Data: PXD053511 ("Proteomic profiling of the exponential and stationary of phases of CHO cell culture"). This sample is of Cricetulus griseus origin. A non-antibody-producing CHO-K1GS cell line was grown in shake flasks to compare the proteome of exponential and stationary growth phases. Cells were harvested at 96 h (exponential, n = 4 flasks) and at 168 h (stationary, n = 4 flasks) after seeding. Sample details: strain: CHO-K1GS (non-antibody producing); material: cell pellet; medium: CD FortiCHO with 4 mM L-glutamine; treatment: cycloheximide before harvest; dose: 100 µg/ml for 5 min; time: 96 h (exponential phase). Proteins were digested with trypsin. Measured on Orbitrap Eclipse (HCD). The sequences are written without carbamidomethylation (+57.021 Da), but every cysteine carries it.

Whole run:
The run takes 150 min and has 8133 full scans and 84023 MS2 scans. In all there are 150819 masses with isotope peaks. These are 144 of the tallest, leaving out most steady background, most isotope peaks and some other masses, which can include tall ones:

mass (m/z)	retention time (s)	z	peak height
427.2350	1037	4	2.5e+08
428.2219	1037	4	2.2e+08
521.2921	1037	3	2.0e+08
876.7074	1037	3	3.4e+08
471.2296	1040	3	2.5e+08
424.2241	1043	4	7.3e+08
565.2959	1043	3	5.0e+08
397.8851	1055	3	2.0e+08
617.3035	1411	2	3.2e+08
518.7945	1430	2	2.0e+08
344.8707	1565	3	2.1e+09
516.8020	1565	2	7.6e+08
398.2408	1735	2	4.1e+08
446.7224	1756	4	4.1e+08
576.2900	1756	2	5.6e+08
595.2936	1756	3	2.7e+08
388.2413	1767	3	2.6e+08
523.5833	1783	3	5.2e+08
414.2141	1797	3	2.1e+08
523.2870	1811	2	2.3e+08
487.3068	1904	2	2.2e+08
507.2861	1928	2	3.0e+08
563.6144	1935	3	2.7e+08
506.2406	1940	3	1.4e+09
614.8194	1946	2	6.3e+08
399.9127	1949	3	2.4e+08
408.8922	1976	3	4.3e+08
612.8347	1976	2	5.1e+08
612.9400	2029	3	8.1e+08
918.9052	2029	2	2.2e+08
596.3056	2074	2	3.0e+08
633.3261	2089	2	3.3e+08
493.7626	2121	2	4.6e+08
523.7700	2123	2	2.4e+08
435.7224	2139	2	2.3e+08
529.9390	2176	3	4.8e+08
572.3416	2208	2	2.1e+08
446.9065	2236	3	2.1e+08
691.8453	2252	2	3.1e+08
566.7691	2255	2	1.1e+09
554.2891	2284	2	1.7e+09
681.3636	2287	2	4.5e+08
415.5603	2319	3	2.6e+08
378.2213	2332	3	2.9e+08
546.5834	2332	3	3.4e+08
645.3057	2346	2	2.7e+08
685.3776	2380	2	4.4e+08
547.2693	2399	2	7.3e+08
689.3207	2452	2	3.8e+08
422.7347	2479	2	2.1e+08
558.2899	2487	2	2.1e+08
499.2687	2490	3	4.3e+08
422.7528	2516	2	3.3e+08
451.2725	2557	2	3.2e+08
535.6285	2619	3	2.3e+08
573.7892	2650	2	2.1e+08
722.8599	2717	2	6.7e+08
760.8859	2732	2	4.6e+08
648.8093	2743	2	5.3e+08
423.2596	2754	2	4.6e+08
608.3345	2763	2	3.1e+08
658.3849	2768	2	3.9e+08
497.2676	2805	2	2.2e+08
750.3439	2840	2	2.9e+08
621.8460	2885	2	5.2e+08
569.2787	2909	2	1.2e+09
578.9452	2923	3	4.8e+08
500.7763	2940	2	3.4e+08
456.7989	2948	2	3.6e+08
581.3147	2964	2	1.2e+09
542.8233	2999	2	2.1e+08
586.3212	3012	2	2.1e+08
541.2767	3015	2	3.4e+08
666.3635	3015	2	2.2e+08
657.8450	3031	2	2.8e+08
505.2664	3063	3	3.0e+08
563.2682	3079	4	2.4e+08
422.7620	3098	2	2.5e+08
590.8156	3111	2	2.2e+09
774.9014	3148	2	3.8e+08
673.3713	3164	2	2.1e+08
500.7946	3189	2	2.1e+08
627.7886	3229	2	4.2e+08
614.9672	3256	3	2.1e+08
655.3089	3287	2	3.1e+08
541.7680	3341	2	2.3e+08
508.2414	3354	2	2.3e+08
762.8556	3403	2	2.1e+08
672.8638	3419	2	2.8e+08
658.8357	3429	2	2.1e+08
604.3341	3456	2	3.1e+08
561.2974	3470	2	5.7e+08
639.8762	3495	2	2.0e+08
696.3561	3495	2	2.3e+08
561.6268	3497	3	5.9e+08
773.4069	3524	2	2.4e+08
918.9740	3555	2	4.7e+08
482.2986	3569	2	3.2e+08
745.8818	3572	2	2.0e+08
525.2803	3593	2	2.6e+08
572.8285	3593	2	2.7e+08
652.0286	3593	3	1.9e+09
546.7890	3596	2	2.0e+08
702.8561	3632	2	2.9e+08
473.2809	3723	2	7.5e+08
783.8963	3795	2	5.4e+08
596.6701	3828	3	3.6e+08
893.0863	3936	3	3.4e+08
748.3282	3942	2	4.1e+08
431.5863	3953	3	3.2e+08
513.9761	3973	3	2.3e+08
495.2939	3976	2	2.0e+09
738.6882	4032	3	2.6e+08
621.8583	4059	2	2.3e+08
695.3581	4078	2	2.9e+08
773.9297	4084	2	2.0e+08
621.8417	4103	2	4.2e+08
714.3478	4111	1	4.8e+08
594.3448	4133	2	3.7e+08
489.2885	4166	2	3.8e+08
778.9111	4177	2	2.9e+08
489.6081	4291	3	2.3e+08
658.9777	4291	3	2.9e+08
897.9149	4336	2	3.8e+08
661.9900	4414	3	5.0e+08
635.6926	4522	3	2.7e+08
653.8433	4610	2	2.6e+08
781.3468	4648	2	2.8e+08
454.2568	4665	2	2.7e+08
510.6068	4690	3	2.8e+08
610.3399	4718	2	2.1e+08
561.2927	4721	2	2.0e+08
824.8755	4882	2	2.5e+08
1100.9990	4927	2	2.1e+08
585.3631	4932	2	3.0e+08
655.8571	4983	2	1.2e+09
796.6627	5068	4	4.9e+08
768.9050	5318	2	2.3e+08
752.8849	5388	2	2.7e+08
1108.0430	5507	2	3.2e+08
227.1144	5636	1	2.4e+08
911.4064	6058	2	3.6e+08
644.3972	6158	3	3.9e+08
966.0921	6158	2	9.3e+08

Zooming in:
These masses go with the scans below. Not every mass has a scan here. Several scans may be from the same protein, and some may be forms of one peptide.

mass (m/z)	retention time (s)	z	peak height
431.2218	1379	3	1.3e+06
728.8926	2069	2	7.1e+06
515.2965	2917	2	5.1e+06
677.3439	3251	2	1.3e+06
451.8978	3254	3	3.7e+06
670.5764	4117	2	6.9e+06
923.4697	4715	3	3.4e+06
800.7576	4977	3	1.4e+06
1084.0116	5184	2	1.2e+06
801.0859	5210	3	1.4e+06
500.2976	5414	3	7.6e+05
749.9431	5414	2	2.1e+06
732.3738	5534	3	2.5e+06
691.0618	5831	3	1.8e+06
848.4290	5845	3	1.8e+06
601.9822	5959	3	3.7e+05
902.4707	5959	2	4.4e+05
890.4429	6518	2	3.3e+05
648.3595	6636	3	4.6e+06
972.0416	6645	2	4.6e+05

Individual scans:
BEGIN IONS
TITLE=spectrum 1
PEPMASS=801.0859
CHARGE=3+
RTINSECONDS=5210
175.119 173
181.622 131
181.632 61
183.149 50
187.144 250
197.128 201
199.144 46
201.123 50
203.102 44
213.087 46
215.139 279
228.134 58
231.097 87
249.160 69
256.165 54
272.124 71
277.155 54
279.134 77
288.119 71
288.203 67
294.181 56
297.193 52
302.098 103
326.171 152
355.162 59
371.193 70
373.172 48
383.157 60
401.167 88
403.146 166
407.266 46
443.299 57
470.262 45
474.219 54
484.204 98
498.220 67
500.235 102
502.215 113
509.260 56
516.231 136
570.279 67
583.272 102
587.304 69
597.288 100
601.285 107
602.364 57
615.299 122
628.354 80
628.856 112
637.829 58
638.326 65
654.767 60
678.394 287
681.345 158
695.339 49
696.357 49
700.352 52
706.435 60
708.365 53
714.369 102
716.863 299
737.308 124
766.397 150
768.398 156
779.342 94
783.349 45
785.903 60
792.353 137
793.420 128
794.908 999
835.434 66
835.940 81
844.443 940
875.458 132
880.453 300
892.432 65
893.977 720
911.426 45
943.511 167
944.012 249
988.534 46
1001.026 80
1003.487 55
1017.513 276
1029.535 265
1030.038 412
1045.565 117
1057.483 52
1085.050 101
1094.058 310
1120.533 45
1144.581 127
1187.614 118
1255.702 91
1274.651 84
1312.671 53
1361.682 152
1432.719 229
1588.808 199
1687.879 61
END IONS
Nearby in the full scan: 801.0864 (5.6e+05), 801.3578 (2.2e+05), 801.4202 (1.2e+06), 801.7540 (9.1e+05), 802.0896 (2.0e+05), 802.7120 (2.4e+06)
Best hit: ITEGDVVVGVASSGLHSN[Deamidated]GFSLVR
Estimated confidence: 0.99
Runners-up: none in contention
Peak labels: 175.119 y_1, 187.144 a_2, 197.128 b_2-H2O, 199.144 internal VV, 201.123 internal SL, 203.102 internal TE-CO, 213.087 internal TE-H2O, 215.139 b_2, 228.134 internal GVA, 231.097 internal TE, 256.165 internal VVG, 272.124 internal GDV, 288.119 internal TEG, 302.098 internal EGD, 326.171 b_3-H2O, 371.193 internal GDVV, 401.167 internal EGDV, 403.146 internal TEGD, 498.220 b_5-H2O, 509.260 y_9++, 516.231 b_5, 587.304 a_6, 597.288 b_6-H2O, 615.299 b_6, 637.829 y_12++, 638.326 y_12++ 13C, 678.394 y_6, 681.345 y_13++, 696.357 b_7-H2O, 714.369 b_7, 716.863 y_14++, 766.397 y_15++, 785.903 y_16-H2O++, 793.420 y_7, 794.908 y_16++, 835.434 y_17-H2O++, 835.940 y_17-H2O++ 13C, 844.443 y_17++, 880.453 y_8, 893.977 y_18++, 943.511 y_19++, 944.012 y_19++ 13C, 1001.026 y_20++, 1017.513 y_9, 1029.535 y_21++, 1030.038 y_21++ 13C, 1085.050 y_22-H2O++, 1094.058 y_22++, 1144.581 y_23++, 1187.614 y_11, 1274.651 y_12, 1361.682 y_13, 1432.719 y_14, 1588.808 y_16, 1687.879 y_17

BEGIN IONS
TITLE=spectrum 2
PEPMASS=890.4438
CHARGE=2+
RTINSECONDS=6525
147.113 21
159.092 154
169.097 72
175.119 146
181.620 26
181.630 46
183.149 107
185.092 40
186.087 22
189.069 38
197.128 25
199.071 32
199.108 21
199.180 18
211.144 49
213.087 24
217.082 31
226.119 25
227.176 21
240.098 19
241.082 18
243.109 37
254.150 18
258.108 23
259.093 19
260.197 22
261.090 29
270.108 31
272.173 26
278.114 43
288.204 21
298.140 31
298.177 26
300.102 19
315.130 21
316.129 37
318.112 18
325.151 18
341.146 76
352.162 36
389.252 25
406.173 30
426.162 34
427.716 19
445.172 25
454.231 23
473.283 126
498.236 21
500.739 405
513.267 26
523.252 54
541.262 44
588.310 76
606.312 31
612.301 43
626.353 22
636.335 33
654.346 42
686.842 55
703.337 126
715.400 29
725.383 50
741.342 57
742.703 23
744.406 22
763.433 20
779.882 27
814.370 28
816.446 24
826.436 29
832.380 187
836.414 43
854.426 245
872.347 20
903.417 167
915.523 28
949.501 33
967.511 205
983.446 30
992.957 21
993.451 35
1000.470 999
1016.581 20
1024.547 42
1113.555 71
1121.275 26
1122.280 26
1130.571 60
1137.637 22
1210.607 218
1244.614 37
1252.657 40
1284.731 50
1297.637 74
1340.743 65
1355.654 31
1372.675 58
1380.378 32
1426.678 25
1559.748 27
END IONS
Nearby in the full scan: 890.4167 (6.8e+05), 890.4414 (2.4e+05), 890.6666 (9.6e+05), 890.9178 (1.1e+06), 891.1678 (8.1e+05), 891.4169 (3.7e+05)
Best hit: PGCNVDLGGFAGLFDLK
Estimated confidence: 0.70
Runners-up: none in contention
Peak labels: 147.113 y_1, 260.197 y_2, 763.433 y_7, 1024.547 y_10, 1137.637 y_11, 1252.657 y_12

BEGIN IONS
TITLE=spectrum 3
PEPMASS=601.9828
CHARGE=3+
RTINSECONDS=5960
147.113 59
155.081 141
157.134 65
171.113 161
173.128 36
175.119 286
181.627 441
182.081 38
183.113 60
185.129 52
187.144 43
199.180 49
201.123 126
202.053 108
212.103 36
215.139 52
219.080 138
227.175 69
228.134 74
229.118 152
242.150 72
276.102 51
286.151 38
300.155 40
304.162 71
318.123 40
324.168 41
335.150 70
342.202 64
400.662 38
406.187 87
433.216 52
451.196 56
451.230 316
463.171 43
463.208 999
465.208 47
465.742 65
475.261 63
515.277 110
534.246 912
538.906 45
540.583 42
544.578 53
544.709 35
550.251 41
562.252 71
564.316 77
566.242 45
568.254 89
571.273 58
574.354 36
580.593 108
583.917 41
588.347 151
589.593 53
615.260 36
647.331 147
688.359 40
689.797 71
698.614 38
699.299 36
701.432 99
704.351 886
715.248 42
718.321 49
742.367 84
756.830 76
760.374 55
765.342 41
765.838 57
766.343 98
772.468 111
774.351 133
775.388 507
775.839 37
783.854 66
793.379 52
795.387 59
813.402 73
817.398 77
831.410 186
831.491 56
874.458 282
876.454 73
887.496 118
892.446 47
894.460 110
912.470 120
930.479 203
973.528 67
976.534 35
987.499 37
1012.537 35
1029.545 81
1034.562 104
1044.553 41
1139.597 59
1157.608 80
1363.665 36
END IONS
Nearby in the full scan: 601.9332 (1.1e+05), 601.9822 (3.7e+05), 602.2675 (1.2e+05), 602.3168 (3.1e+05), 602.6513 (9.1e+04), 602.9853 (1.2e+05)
Best hit: LDLSTTEAVVAGIAGACR
Estimated confidence: 0.99
Runners-up: none in contention
Peak labels: 157.134 internal IA-CO, 175.119 y_1, 185.129 internal IA, 201.123 a_2, 228.134 internal VAG, 229.118 b_2, 242.150 internal AGI, 300.155 internal EAV, 318.123 y_2-NH3, 324.168 y_6++, 335.150 y_2, 342.202 b_3, 406.187 y_3, 463.208 y_4, 534.246 y_5, 647.331 y_6, 688.359 y_14++, 704.351 y_7, 742.367 b_7-H2O, 760.374 b_7, 775.388 y_8, 813.402 b_8-H2O, 831.410 b_8, 874.458 y_9, 912.470 b_9-H2O, 930.479 b_9, 973.528 y_10, 1029.545 b_10, 1044.553 y_11, 1139.597 b_12-H2O, 1157.608 b_12
Likely interfering peptide: GIFDALLQTAR (2+), giving 171.113 b_2, 475.261 y_4, 588.347 y_5, 701.432 y_6, 772.468 y_7, 887.496 y_8, 1034.562 y_9

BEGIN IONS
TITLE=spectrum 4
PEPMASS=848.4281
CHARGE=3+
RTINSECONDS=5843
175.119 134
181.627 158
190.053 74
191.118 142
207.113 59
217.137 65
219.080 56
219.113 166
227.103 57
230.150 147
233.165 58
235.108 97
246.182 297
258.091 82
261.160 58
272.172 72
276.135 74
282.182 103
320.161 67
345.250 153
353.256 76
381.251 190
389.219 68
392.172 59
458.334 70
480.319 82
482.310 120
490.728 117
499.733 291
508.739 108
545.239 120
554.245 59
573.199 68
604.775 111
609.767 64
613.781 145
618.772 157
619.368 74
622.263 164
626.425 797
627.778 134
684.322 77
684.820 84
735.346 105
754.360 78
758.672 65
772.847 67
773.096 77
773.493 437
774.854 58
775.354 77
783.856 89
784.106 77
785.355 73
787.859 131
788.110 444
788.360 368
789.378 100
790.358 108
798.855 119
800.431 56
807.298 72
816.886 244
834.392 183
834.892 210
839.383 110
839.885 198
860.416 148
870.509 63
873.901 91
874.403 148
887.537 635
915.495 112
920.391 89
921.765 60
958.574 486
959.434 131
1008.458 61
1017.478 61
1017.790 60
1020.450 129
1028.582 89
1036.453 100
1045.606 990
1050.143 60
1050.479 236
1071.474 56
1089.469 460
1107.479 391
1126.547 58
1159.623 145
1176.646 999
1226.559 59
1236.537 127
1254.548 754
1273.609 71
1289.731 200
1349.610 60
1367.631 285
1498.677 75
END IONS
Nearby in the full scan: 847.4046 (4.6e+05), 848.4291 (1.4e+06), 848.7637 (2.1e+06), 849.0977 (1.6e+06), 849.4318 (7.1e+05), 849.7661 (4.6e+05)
Best hit: AFTKPEDACSFIMSANFPALVVK
Estimated confidence: 0.99
Runners-up: none in contention
Peak labels: 191.118 a_2, 207.113 internal SF-CO, 219.080 internal MS, 219.113 b_2, 227.103 internal PE, 230.150 internal TK, 233.165 internal FI-CO, 235.108 internal SF, 246.182 y_2, 261.160 internal FI, 282.182 internal PAL, 320.161 b_3, 345.250 y_3, 381.251 internal PALV, 458.334 y_4, 480.319 internal PALVV, 545.239 b_10-H2O++, 554.245 b_10++, 573.199 internal PEDAC, 618.772 b_11-H2O++, 626.425 y_6, 627.778 b_11++, 684.322 b_12++, 684.820 b_12++ 13C, 773.493 y_7, 789.378 b_7, 860.416 b_8, 870.509 y_8-NH3, 887.537 y_8, 958.574 y_9, 959.434 b_17++, 1020.450 b_9, 1028.582 y_10-NH3, 1045.606 y_10, 1089.469 b_10-H2O, 1107.479 b_10, 1159.623 y_11-NH3, 1176.646 y_11, 1226.559 a_11, 1236.537 b_11-H2O, 1254.548 b_11, 1289.731 y_12, 1349.610 b_12-H2O, 1367.631 b_12, 1498.677 b_13

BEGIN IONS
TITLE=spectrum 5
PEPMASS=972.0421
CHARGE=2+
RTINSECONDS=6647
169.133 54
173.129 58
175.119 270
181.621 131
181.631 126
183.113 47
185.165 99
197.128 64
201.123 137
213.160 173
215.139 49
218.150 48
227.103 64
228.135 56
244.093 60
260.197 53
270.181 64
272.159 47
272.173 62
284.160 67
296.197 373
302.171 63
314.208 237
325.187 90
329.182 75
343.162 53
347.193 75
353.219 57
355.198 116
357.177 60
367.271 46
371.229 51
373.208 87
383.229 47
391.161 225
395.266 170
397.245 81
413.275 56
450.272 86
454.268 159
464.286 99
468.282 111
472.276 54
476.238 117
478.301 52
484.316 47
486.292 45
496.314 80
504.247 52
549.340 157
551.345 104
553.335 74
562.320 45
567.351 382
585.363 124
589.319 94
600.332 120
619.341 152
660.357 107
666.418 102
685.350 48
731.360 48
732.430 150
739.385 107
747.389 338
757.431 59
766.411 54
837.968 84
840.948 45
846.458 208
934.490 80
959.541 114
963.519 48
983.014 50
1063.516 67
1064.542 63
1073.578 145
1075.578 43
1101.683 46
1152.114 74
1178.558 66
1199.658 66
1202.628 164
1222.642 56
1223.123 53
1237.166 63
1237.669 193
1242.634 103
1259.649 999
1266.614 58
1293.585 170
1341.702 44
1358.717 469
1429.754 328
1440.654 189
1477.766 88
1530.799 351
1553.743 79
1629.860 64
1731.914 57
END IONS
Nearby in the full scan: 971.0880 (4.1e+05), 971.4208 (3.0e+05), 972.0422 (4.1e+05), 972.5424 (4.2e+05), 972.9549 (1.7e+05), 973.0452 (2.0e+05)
Best hit: VLTVTAVGENLVSALEEAK
Estimated confidence: 0.99
Runners-up: none in contention
Peak labels: 185.165 a_2, 197.128 internal LT-H2O, 201.123 y_2-NH3, 213.160 b_2, 215.139 internal LT, 218.150 y_2, 228.135 internal NL, 244.093 internal EN, 272.159 internal VTA, 284.160 internal TVT-H2O, 296.197 b_3-H2O, 302.171 internal TVT, 314.208 b_3, 329.182 y_3-H2O, 347.193 y_3, 357.177 internal ENL, 371.229 internal VTAV, 373.208 internal TVTA, 395.266 b_4-H2O, 413.275 b_4, 476.238 y_4, 496.314 b_5-H2O, 567.351 b_6-H2O, 585.363 b_6, 589.319 y_5, 660.357 y_6, 666.418 b_7-H2O, 747.389 y_7, 846.458 y_8, 959.541 y_9, 963.519 parent-NH3++, 1073.578 y_10, 1202.628 y_11, 1259.649 y_12, 1341.702 y_13-NH3, 1358.717 y_13, 1429.754 y_14, 1530.799 y_15, 1629.860 y_16

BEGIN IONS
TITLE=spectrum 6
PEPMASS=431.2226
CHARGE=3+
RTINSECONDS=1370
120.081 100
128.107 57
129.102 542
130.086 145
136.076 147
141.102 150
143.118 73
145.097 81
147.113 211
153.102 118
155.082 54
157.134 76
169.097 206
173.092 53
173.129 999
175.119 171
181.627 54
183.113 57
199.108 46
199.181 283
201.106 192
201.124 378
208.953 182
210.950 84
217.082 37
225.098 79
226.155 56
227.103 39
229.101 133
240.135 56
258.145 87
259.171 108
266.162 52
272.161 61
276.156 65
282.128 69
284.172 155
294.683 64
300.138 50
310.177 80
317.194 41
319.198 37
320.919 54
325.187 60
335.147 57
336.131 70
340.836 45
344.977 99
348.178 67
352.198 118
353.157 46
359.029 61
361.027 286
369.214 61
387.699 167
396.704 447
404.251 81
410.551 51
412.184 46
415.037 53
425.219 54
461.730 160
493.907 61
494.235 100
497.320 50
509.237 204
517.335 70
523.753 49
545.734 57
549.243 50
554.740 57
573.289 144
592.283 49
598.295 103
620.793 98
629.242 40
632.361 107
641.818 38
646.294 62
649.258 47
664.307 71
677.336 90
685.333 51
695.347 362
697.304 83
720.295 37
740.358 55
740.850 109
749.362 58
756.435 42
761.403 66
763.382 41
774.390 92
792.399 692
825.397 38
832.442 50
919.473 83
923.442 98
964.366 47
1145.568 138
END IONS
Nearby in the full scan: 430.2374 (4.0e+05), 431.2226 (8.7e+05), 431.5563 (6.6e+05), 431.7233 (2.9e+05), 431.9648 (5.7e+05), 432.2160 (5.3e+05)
Best hit: TVAPMPPAQDHK
Estimated confidence: 0.99
Runners-up: none in contention
Peak labels: 129.102 y_1-H2O, 130.086 y_1-NH3, 147.113 y_1, 173.129 a_2, 183.113 b_2-H2O, 201.124 b_2, 266.162 y_2-H2O, 272.161 b_3, 284.172 y_2, 300.138 internal APM, 340.836 y_9+++, 348.178 y_6++, 369.214 b_4, 387.699 y_7-H2O++, 396.704 y_7++, 412.184 internal PAQD, 425.219 parent-H2O+++, 509.237 internal PPAQD, 549.243 internal PAQDH, 598.295 y_5, 646.294 internal PPAQDH, 677.336 y_6-H2O, 695.347 y_6, 774.390 y_7-H2O, 792.399 y_7, 923.442 y_8
Likely interfering peptide: LIQSHPESAEDLKEK (4+), giving 276.156 y_2, 404.251 y_3, 517.335 y_4, 632.361 y_5, 761.403 y_6, 832.442 y_7, 919.473 y_8, 1145.568 y_10

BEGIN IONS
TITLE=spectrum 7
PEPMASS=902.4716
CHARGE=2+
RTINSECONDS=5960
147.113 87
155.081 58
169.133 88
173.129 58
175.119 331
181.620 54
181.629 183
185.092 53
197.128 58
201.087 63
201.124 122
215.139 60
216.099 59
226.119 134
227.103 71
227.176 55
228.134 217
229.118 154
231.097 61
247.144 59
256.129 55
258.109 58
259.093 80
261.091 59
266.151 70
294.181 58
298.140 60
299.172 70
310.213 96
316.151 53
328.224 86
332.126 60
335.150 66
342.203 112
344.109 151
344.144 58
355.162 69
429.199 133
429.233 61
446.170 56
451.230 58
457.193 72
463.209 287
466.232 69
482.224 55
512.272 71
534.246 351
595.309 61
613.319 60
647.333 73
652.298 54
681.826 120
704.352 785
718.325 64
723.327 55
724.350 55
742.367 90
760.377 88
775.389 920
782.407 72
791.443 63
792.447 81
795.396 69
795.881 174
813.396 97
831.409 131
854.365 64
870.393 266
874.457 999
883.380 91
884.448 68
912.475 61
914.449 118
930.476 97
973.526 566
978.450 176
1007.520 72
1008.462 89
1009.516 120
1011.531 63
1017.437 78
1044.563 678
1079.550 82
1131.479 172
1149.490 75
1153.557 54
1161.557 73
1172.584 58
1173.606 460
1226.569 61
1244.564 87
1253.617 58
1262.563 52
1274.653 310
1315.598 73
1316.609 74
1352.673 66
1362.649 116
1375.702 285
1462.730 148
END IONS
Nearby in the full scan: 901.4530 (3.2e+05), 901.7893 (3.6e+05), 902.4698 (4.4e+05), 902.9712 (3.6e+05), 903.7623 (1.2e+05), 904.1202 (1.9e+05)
Same neutral mass as scan 3, at another charge and at about the same time. Shared peaks include that scan's y_4, y_5, y_6, y_7, y_8, y_9, y_10 and y_11.
Best hit: LDLSTTEAVVAGIAGACR
Estimated confidence: 0.99
Runners-up: none in contention
Peak labels: 175.119 y_1, 201.087 internal EA, 201.124 a_2, 228.134 internal VAG, 229.118 b_2, 231.097 internal TE, 298.140 internal DLS-H2O, 299.172 internal GIAG, 316.151 internal DLS, 335.150 y_2, 342.203 b_3, 429.233 b_4, 463.209 y_4, 512.272 b_5-H2O, 534.246 y_5, 613.319 b_6-H2O, 647.333 y_6, 704.352 y_7, 742.367 b_7-H2O, 760.377 b_7, 775.389 y_8, 813.396 b_8-H2O, 831.409 b_8, 874.457 y_9, 912.475 b_9-H2O, 930.476 b_9, 973.526 y_10, 1011.531 b_10-H2O, 1044.563 y_11, 1173.606 y_12, 1274.653 y_13, 1375.702 y_14, 1462.730 y_15

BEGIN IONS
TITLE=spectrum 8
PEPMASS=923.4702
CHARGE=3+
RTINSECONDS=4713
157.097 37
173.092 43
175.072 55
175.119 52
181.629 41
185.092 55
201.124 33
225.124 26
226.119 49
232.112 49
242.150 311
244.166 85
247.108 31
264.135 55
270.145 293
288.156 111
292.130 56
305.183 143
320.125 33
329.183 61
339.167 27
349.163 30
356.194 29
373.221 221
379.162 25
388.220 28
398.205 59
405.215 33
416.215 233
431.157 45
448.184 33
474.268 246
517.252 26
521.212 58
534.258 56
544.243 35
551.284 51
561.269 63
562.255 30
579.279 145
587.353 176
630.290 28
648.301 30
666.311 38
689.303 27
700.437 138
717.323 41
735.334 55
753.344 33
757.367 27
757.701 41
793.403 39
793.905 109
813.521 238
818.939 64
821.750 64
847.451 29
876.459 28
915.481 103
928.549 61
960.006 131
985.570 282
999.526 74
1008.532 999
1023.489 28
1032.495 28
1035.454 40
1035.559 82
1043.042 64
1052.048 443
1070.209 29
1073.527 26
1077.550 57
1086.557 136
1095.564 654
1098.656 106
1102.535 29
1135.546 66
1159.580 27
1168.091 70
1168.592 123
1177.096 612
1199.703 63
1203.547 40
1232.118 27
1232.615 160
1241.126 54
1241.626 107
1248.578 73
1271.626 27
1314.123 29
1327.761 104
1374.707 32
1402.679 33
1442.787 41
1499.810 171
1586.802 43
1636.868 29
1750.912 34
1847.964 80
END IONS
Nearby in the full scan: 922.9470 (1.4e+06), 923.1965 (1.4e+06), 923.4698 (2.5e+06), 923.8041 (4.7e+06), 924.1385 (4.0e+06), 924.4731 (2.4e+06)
Best hit: SSLQYSSPAPGGHGDQTLGDLLLTPTR
Estimated confidence: 0.99
Runners-up: none in contention
Peak labels: 157.097 internal SP-CO, 175.072 b_2, 175.119 y_1, 185.092 internal SP, 201.124 internal SL, 226.119 internal APG, 242.150 internal LQ, 264.135 internal QY-CO, 270.145 b_3-H2O, 288.156 b_3, 292.130 internal QY, 329.183 internal SLQ, 349.163 internal PGGH, 356.194 y_3-NH3, 373.221 y_3, 379.162 internal QYS, 388.220 a_4, 398.205 b_4-H2O, 405.215 internal LQY, 416.215 b_4, 474.268 y_4, 517.252 internal PAPGGH, 521.212 internal PGGHGD, 551.284 a_5, 561.269 b_5-H2O, 562.255 b_5-NH3, 579.279 b_5, 587.353 y_5, 648.301 b_6-H2O, 666.311 b_6, 700.437 y_6, 735.334 b_7-H2O, 753.344 b_7, 813.521 y_7, 818.939 y_15++, 847.451 y_16++, 915.481 y_18-H2O++, 928.549 y_8, 960.006 y_19++, 985.570 y_9, 999.526 y_20-H2O++, 1008.532 y_20++, 1043.042 y_21-H2O++, 1052.048 y_21++, 1086.557 y_22-H2O++, 1095.564 y_22++, 1098.656 y_10, 1168.091 y_23-H2O++, 1168.592 y_23-NH3++, 1177.096 y_23++, 1199.703 y_11, 1232.118 y_24-H2O++, 1232.615 y_24-NH3++, 1241.126 y_24++, 1241.626 y_24++ 13C, 1327.761 y_12, 1442.787 y_13, 1499.810 y_14, 1636.868 y_15, 1750.912 y_17, 1847.964 y_18

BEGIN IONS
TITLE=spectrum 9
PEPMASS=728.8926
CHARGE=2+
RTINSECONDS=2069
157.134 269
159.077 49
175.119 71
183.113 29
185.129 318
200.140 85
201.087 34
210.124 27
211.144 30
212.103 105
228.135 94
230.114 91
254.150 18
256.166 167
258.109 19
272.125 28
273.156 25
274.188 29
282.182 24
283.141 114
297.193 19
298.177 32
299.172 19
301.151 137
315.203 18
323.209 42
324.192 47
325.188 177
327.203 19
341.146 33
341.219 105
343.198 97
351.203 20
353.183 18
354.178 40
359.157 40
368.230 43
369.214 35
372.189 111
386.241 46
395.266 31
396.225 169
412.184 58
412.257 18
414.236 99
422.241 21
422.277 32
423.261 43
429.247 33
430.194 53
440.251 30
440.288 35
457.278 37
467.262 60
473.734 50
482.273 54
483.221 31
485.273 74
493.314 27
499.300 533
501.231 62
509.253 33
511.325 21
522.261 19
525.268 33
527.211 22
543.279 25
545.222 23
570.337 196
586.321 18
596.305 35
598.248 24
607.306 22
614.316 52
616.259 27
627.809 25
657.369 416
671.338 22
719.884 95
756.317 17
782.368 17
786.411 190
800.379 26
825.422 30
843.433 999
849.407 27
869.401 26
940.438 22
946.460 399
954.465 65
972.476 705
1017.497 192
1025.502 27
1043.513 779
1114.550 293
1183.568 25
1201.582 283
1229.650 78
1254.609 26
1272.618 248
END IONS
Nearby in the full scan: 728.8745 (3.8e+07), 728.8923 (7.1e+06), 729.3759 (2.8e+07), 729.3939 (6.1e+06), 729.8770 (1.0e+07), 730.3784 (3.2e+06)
Best hit: QVLVAPGNAGTASSGK
Estimated confidence: 0.90
Runners-up: none in contention
Peak labels: 200.140 a_2, 210.124 b_2-H2O, 228.135 b_2, 273.156 y_3-H2O, 323.209 b_3-H2O, 324.192 b_3-NH3, 341.219 b_3, 422.277 b_4-H2O, 423.261 b_4-NH3, 440.288 b_4, 473.734 y_11++, 493.314 b_5-H2O, 509.253 y_12++, 511.325 b_5, 607.306 y_7, 719.884 parent-H2O++, 849.407 y_10, 946.460 y_11, 1017.497 y_12, 1229.650 y_14
Likely interfering peptide: AIASAAEGESAPQVR (2+), giving 175.119 y_1, 185.129 b_2, 256.166 b_3, 274.188 y_2, 343.198 b_4, 414.236 b_5, 485.273 b_6, 499.300 y_4, 570.337 y_5, 614.316 b_7, 657.369 y_6, 671.338 b_8, 786.411 y_7, 800.379 b_9, 843.433 y_8, 972.476 y_9, 1043.513 y_10, 1114.550 y_11, 1183.568 b_13, 1201.582 y_12, 1272.618 y_13

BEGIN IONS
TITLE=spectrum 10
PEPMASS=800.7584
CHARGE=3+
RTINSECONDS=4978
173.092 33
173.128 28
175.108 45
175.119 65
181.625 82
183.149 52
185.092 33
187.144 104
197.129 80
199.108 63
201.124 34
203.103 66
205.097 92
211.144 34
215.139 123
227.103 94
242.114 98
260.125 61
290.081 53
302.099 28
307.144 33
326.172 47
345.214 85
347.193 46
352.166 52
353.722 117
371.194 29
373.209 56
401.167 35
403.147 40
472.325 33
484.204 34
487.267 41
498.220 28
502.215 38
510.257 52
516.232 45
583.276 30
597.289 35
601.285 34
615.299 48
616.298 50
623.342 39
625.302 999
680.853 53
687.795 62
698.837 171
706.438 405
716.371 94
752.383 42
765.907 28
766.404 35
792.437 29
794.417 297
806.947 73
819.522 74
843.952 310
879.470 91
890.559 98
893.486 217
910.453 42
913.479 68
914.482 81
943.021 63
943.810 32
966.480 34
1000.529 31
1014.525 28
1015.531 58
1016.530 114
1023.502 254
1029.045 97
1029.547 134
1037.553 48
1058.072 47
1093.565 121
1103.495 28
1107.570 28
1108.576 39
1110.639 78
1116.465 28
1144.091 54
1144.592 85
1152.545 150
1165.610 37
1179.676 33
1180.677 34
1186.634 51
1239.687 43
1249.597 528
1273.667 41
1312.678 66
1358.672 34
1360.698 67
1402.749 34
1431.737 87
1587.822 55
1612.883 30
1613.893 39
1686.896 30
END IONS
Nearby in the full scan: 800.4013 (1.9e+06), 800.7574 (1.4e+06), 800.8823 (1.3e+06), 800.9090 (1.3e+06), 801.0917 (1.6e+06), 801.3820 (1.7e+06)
Compared with scan 1, the neutral mass is about 0.98 Da lighter. The peaks in common include that scan's b_2, b_5, b_6 and y_1. Shifted by that mass: scan 1's y_7 to 792.437, y_8 to 879.470, y_9 to 1016.530, y_11 to 1186.634, y_12 to 1273.667.
Best hit: ITEGDVVVGVASSGLHSNGFSLVR
Estimated confidence: 0.99
Runners-up: none in contention
Peak labels: 175.119 y_1, 187.144 a_2, 197.129 b_2-H2O, 215.139 b_2, 302.099 internal EGD, 326.172 b_3-H2O, 371.194 internal GDVV, 401.167 internal EGDV, 403.147 internal TEGD, 498.220 b_5-H2O, 516.232 b_5, 597.289 b_6-H2O, 615.299 b_6, 680.853 y_13++, 716.371 y_14++, 765.907 y_15++, 766.404 y_15++ 13C, 792.437 y_7, 794.417 y_16++, 843.952 y_17++, 879.470 y_8, 893.486 y_18++, 943.021 y_19++, 1000.529 y_20++, 1016.530 y_9, 1029.045 y_21++, 1029.547 y_21++ 13C, 1093.565 y_22++, 1144.091 y_23++, 1144.592 y_23++ 13C, 1186.634 y_11, 1273.667 y_12, 1360.698 y_13, 1431.737 y_14, 1587.822 y_16, 1686.896 y_17
Likely interfering peptide: TTGIVM[Oxidation]DSGDGVTHTVPIYEGYALPHAILR (4+), giving 203.103 b_2, 260.125 b_3, 373.209 b_4, 472.325 y_4, 706.438 y_6, 819.522 y_7, 890.559 y_8, 1110.639 y_10, 1239.687 y_11, 1402.749 y_12, 1612.883 y_14

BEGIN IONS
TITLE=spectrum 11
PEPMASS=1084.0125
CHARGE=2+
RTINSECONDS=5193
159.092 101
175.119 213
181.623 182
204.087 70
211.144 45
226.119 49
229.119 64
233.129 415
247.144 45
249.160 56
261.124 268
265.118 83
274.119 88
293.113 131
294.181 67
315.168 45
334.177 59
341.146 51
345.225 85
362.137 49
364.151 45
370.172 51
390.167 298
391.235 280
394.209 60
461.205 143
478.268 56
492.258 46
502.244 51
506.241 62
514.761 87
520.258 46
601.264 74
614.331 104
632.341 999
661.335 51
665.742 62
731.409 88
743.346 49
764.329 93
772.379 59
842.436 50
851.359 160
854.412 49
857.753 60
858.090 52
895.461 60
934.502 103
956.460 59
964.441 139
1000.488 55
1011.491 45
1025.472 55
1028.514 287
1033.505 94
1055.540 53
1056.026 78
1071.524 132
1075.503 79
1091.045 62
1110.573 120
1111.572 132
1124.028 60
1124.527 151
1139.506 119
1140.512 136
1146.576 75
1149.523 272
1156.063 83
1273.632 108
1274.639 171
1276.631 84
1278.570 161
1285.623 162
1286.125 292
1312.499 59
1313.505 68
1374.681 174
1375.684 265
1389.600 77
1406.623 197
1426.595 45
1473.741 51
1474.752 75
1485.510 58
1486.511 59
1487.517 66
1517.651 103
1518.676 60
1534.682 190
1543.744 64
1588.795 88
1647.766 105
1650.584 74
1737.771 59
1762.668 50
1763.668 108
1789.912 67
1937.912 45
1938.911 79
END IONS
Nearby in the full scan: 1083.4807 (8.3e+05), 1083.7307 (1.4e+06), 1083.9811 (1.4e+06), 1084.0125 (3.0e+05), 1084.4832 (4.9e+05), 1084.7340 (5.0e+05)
Best hit: VFSWLQQEGQLSEEEMAR
Estimated confidence: 0.99
Runners-up: none in contention
Peak labels: 159.092 imm W, 175.119 y_1, 247.144 b_2, 334.177 b_3, 492.258 a_4, 502.244 b_4-H2O, 506.241 y_4, 520.258 b_4, 764.329 y_6, 851.359 y_7, 964.441 y_8, 1000.488 b_8-H2O, 1025.472 y_17-H2O++, 1149.523 y_10, 1278.570 y_11, 1389.600 y_12-NH3, 1406.623 y_12, 1517.651 y_13-NH3, 1534.682 y_13, 1647.766 y_14

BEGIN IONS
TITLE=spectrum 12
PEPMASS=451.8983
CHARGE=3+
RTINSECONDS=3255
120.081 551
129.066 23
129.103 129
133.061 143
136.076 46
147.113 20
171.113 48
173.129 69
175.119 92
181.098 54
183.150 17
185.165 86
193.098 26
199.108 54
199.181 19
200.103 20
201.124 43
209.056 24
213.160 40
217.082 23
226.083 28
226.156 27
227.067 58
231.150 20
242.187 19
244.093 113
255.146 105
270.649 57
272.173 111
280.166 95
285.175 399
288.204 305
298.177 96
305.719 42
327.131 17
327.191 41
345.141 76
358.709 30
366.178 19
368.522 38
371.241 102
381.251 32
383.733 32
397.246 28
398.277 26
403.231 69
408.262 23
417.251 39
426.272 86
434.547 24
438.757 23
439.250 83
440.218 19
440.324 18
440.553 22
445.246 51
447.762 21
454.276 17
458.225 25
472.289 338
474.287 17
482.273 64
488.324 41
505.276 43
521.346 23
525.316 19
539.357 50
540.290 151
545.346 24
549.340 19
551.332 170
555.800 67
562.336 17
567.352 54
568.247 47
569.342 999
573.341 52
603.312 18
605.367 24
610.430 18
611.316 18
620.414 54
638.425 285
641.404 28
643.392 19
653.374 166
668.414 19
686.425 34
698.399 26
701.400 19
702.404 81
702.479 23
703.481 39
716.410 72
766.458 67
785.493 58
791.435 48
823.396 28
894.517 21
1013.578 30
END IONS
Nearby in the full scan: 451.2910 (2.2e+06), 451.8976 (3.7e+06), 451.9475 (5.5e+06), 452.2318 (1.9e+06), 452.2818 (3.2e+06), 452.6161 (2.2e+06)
Best hit: DQTDQILHDIR
Estimated confidence: 0.99
Runners-up: none in contention
Peak labels: 175.119 y_1, 226.083 b_2-H2O, 227.067 b_2-NH3, 244.093 b_2, 270.649 y_4++, 288.204 y_2, 327.131 b_3-H2O, 327.191 y_5++, 345.141 b_3, 366.178 internal LHD, 383.733 y_6++, 403.231 y_3, 438.757 y_7-H2O++, 439.250 y_7-NH3++, 447.762 y_7++, 458.225 internal TDQI, 505.276 y_8++, 540.290 y_4, 555.800 y_9++, 611.316 y_10-NH3++, 653.374 y_5, 766.458 y_6, 894.517 y_7
Likely interfering peptide: VLKPTVFPTVPR (3+), giving 213.160 b_2, 272.173 y_2, 371.241 y_3, 472.289 y_4, 539.357 b_5, 569.342 y_5, 638.425 b_6, 716.410 y_6, 785.493 b_7, 1013.578 y_9

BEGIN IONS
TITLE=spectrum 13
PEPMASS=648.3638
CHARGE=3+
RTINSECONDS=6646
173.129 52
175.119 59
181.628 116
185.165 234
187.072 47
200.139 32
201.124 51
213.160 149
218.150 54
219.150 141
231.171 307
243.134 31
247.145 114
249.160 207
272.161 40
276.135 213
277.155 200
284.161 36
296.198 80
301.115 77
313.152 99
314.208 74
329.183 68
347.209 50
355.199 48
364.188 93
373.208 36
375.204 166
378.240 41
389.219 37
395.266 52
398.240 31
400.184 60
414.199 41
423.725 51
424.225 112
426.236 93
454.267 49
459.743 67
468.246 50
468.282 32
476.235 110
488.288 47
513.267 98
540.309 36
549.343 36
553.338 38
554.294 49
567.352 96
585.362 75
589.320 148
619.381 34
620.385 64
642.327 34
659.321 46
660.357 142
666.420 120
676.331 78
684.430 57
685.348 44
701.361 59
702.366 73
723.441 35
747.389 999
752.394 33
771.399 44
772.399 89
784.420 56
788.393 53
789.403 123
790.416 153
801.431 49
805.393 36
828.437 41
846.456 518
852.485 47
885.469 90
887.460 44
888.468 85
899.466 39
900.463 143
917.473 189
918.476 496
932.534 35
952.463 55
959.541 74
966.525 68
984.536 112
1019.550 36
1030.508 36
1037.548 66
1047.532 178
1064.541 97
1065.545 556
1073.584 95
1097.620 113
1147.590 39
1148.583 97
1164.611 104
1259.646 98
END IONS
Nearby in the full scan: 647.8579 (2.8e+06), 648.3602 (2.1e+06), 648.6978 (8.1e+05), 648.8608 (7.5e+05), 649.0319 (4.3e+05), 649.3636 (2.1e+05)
The same neutral mass as scan 5, in a different charge state and at about the same time. Recurring here: that scan's y_4, y_5, y_6, y_7, y_8, y_9, y_10 and y_12.
Best hit: VLTVTAVGENLVSALEEAK
Estimated confidence: 0.99
Runners-up: none in contention
Peak labels: 185.165 a_2, 200.139 y_2-H2O, 201.124 y_2-NH3, 213.160 b_2, 218.150 y_2, 272.161 internal VTA, 296.198 b_3-H2O, 301.115 internal GEN, 314.208 b_3, 329.183 y_3-H2O, 373.208 internal TVTA, 395.266 b_4-H2O, 400.184 internal VGEN, 414.199 internal GENL, 476.235 y_4, 567.352 b_6-H2O, 585.362 b_6, 589.320 y_5, 660.357 y_6, 666.420 b_7-H2O, 684.430 b_7, 723.441 b_8-H2O, 747.389 y_7, 846.456 y_8, 852.485 b_9-H2O, 959.541 y_9, 966.525 b_10-H2O, 984.536 b_10, 1073.584 y_10, 1097.620 b_11, 1259.646 y_12

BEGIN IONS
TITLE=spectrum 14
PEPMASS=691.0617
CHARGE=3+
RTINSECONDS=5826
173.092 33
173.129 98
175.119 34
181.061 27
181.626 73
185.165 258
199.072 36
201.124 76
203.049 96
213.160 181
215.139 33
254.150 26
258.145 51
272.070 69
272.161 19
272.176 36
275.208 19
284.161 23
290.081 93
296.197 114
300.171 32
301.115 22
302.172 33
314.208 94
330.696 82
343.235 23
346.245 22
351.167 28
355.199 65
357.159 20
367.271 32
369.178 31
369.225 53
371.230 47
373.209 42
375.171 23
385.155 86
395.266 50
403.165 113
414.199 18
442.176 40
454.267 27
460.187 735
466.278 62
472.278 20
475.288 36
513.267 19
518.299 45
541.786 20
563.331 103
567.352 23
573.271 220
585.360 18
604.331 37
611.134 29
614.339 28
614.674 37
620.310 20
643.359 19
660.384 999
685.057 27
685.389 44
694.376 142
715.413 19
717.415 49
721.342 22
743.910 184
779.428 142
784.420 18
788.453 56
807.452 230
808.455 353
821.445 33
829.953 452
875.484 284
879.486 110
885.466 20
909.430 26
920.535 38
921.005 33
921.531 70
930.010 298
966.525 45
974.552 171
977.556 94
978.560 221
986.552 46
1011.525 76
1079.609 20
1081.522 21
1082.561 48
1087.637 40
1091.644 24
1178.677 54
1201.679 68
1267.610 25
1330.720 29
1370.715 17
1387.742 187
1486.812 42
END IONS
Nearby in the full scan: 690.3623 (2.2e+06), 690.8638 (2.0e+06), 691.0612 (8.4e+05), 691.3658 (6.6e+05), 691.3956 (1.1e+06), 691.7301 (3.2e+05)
Relative to scan 5, the neutral mass is about 128.09 Da heavier. Shared peaks include that scan's b_2, b_3 and b_6. Moved by the same mass: scan 5's y_2 to 346.245 (y_3 here), y_3 to 475.288 (y_4 here), y_4 to 604.331 (y_5 here), y_5 to 717.415 (y_6 here), y_6 to 788.453 (y_7 here).
Best hit: VLTVTAVGENLVSALEEAKK
Estimated confidence: 0.99
Runners-up: none in contention
Peak labels: 173.092 internal TA, 173.129 internal TV-CO, 185.165 a_2, 201.124 internal TV, 213.160 b_2, 215.139 internal LT, 254.150 internal VTA-H2O, 258.145 internal VSA, 272.161 internal VTA, 275.208 y_2, 284.161 internal TVT-H2O, 296.197 b_3-H2O, 301.115 internal GEN, 302.172 internal TVT, 314.208 b_3, 346.245 y_3, 371.230 internal VTAV, 373.209 internal TVTA, 395.266 b_4-H2O, 414.199 internal GENL, 475.288 y_4, 567.352 b_6-H2O, 585.360 b_6, 604.331 y_5, 685.057 parent-H2O+++, 685.389 parent-NH3+++, 694.376 y_13++, 717.415 y_6, 743.910 y_14++, 779.428 y_15++, 788.453 y_7, 821.445 y_16-NH3++, 829.953 y_16++, 875.484 y_8, 879.486 y_17++, 921.005 y_18-H2O++, 930.010 y_18++, 966.525 b_10-H2O, 974.552 y_9, 977.556 y_19-H2O++, 986.552 y_19++, 1079.609 b_11-H2O, 1087.637 y_10, 1178.677 b_12-H2O, 1201.679 y_11, 1330.720 y_12, 1370.715 y_13-NH3, 1387.742 y_13, 1486.812 y_14

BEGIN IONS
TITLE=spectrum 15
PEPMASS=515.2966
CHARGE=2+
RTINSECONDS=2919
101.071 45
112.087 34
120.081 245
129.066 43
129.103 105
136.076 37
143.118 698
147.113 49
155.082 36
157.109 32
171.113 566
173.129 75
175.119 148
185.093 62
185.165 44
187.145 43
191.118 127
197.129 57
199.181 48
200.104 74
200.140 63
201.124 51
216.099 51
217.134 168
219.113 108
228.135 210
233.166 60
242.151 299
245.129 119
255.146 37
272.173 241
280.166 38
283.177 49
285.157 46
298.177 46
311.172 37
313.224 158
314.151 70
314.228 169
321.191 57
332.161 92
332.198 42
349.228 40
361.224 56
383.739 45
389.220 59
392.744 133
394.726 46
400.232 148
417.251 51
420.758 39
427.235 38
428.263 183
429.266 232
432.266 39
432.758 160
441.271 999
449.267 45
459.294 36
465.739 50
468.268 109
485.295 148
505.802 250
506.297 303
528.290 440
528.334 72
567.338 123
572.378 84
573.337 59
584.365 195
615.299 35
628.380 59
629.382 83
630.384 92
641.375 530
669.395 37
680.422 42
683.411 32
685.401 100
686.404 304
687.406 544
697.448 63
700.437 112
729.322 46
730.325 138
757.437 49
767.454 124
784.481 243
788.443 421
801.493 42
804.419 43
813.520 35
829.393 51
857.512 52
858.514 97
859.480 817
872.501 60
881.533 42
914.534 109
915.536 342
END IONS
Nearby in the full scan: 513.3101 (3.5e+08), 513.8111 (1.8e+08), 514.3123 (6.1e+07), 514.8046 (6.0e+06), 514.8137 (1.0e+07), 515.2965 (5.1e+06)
Best hit: AVAFLQQPR
Estimated confidence: 0.99
Runners-up: none in contention
Peak labels: 101.071 imm Q, 112.087 imm R-NH3, 120.081 imm F, 143.118 a_2, 157.109 y_1-H2O, 171.113 b_2, 175.119 y_1, 242.151 b_3, 255.146 y_2-NH3, 272.173 y_2, 321.191 y_5++, 332.198 internal AFL, 361.224 a_4, 389.220 b_4, 394.726 y_6++, 400.232 y_3, 506.297 parent-H2O++, 528.290 y_4, 641.375 y_5, 788.443 y_6, 859.480 y_7

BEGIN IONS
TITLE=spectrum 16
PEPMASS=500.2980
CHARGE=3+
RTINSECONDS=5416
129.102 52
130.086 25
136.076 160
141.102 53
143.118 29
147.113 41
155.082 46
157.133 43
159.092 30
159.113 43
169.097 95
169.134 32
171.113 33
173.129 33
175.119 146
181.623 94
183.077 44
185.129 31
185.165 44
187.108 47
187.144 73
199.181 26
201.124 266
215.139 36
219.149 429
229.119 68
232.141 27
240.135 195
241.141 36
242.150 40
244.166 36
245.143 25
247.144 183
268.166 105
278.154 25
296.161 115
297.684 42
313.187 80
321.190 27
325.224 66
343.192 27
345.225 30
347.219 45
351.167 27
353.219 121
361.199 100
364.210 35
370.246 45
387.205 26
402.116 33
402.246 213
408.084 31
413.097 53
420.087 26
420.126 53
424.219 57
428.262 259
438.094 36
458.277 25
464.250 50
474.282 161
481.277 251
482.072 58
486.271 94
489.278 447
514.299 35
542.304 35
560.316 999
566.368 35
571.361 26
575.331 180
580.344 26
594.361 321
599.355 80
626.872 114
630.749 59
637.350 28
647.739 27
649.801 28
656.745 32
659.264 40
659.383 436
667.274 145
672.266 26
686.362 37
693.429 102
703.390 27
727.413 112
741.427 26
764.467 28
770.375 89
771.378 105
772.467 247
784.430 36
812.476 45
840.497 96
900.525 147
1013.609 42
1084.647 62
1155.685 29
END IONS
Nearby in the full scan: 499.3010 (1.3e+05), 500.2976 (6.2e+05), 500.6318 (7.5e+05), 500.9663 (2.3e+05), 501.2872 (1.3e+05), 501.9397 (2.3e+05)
Best hit: VFPAALQLVASGAVR
Estimated confidence: 0.99
Runners-up: none in contention
Peak labels: 141.102 internal PA-CO, 143.118 internal VA-CO, 157.133 internal AL-CO, 169.097 internal PA, 171.113 internal VA, 175.119 y_1, 185.129 internal AL, 219.149 a_2, 240.135 internal PAA, 242.150 internal LQ, 245.143 y_5++, 247.144 b_2, 313.187 internal ALQ, 321.190 y_7-H2O++, 345.225 y_3, 353.219 internal PAAL, 387.205 internal FPAA, 402.246 y_4, 458.277 a_5, 481.277 internal PAALQ, 486.271 b_5, 489.278 y_5, 542.304 y_6-H2O, 560.316 y_6, 571.361 a_6, 594.361 internal PAALQL, 599.355 b_6, 626.872 y_13++, 659.383 y_7, 727.413 b_7, 772.467 y_8, 840.497 b_8, 900.525 y_9, 1013.609 y_10, 1084.647 y_11, 1155.685 y_12

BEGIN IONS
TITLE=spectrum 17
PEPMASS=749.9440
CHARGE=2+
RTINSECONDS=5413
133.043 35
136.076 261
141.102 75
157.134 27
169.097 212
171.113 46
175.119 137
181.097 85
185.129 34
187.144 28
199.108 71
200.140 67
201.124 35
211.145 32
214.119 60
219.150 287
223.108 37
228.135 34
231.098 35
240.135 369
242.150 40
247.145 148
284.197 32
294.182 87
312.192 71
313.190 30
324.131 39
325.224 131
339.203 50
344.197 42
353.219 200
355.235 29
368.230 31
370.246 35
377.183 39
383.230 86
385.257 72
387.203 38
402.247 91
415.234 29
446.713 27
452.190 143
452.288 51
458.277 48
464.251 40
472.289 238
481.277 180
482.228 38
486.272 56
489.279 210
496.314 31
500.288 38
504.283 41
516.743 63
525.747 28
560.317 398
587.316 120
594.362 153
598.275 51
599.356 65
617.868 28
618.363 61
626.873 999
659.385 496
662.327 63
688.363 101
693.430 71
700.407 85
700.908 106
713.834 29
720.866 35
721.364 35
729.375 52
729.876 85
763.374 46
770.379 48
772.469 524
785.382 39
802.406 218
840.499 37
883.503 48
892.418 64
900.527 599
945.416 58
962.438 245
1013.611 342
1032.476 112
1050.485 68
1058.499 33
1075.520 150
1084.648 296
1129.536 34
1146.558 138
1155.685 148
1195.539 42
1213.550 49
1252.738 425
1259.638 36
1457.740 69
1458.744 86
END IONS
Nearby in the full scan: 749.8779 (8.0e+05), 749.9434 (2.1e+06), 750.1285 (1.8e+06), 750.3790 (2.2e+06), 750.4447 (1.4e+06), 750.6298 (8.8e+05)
The same neutral mass as scan 16, at another charge and at about the same time. The peaks in common include scan 16's y_6, y_7, y_8, y_9, y_10, y_11, y_12 and y_13++.
Best hit: VFPAALQLVASGAVR
Estimated confidence: 0.99
Runners-up: none in contention
Peak labels: 141.102 internal PA-CO, 157.134 internal AL-CO, 169.097 internal PA, 171.113 internal VA, 175.119 y_1, 185.129 internal AL, 219.150 a_2, 228.135 internal GAV, 240.135 internal PAA, 242.150 internal LQ, 247.145 b_2, 284.197 internal LVA, 313.190 internal ALQ, 344.197 b_3, 353.219 internal PAAL, 355.235 internal LQL, 387.203 internal FPAA, 402.247 y_4, 415.234 b_4, 458.277 a_5, 481.277 internal PAALQ, 486.272 b_5, 489.279 y_5, 560.317 y_6, 594.362 internal PAALQL, 599.356 b_6, 617.868 y_13-H2O++, 618.363 y_13-NH3++, 626.873 y_13++, 659.385 y_7, 700.407 y_14++, 700.908 y_14++ 13C, 772.469 y_8, 840.499 b_8, 883.503 y_9-NH3, 900.527 y_9, 1013.611 y_10, 1084.648 y_11, 1155.685 y_12, 1252.738 y_13
Likely interfering peptide: ADHQPLTEASYVNLPTIALCNTDSPLR (4+), giving 324.131 b_3, 385.257 y_3, 452.190 b_4, 472.289 y_4, 587.316 y_5, 662.327 b_6, 688.363 y_6, 763.374 b_7, 802.406 y_7, 892.418 b_8, 962.438 y_8, 1050.485 b_10, 1075.520 y_9, 1146.558 y_10, 1213.550 b_11, 1259.638 y_11, 1457.740 y_13

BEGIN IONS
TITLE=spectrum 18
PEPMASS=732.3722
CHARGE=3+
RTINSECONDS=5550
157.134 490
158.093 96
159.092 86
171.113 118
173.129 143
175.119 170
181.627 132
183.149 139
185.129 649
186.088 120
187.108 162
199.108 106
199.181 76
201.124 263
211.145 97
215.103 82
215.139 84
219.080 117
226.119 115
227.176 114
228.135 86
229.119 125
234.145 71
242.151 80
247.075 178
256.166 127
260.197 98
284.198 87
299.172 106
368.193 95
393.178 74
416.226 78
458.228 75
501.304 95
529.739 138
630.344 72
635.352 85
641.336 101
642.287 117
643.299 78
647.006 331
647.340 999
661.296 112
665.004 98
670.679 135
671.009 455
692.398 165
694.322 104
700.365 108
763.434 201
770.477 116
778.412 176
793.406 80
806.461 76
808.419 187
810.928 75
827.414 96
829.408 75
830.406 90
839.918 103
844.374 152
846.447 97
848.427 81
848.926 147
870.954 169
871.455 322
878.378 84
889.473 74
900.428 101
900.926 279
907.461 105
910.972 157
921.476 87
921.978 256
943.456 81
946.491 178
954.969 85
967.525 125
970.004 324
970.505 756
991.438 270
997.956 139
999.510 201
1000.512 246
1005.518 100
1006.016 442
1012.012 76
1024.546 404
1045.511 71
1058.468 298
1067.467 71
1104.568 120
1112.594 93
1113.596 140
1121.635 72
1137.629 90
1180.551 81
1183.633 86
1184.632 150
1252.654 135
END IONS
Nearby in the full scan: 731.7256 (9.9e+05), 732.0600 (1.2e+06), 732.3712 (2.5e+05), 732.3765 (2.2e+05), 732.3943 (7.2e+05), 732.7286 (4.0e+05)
Best hit: ATSRPGCNVDLGGFAGLFDLK
Estimated confidence: 0.90
Runners-up: none in contention
Peak labels: 260.197 y_2, 416.226 b_4, 529.739 b_10++, 643.299 b_13++, 692.398 y_6, 763.434 y_7, 844.374 b_8, 967.525 y_9, 1012.012 y_19++, 1024.546 y_10, 1058.468 b_10, 1137.629 y_11, 1252.654 y_12
Likely interfering peptide: ALAPTWEQLALGLEHSETVK (3+), giving 185.129 b_2, 256.166 b_3, 700.365 y_6, 829.408 y_7, 999.510 y_9, 1112.594 y_10, 1183.633 y_11

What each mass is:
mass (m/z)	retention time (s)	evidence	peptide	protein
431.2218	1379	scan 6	TVAPMPPAQDHK	Gart
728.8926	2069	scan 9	QVLVAPGNAGTASSGK	Gart
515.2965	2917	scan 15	AVAFLQQPR	Gart
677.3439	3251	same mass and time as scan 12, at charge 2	DQTDQILHDIR	Gart
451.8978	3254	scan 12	DQTDQILHDIR	Gart
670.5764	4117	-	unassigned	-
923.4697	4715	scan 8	SSLQYSSPAPGGHGDQTLGDLLLTPTR	Gart
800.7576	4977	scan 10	ITEGDVVVGVASSGLHSNGFSLVR	Gart
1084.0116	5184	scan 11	VFSWLQQEGQLSEEEMAR	Gart
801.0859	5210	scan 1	ITEGDVVVGVASSGLHSN[Deamidated]GFSLVR	Gart
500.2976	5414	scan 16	VFPAALQLVASGAVR	Gart
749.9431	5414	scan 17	VFPAALQLVASGAVR	Gart
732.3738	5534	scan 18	ATSRPGCNVDLGGFAGLFDLK	Gart
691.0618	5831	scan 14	VLTVTAVGENLVSALEEAKK	Gart
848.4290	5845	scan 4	AFTKPEDACSFIMSANFPALVVK	Gart
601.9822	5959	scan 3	LDLSTTEAVVAGIAGACR	Gart
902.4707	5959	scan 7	LDLSTTEAVVAGIAGACR	Gart
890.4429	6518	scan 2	PGCNVDLGGFAGLFDLK (uncertain)	Gart, if the peptide is right
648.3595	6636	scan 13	VLTVTAVGENLVSALEEAK	Gart
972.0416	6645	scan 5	VLTVTAVGENLVSALEEAK	Gart

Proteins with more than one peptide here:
- Scans 1, 3, 4, 5, 6, 7, 8, 9, 10, 11, 12, 13, 14, 15, 16, 17 and 18: 13 peptides of Trifunctional purine biosynthetic protein adenosine-3 (Gart, G3GT56). These scans cover residues 29-44, 126-148, 208-219, 386-405, 425-433, 460-480, 543-560, 605-628, 634-660, 712-729, 744-754 and 983-997 of its 1010 residues. Scan 2 may belong here too.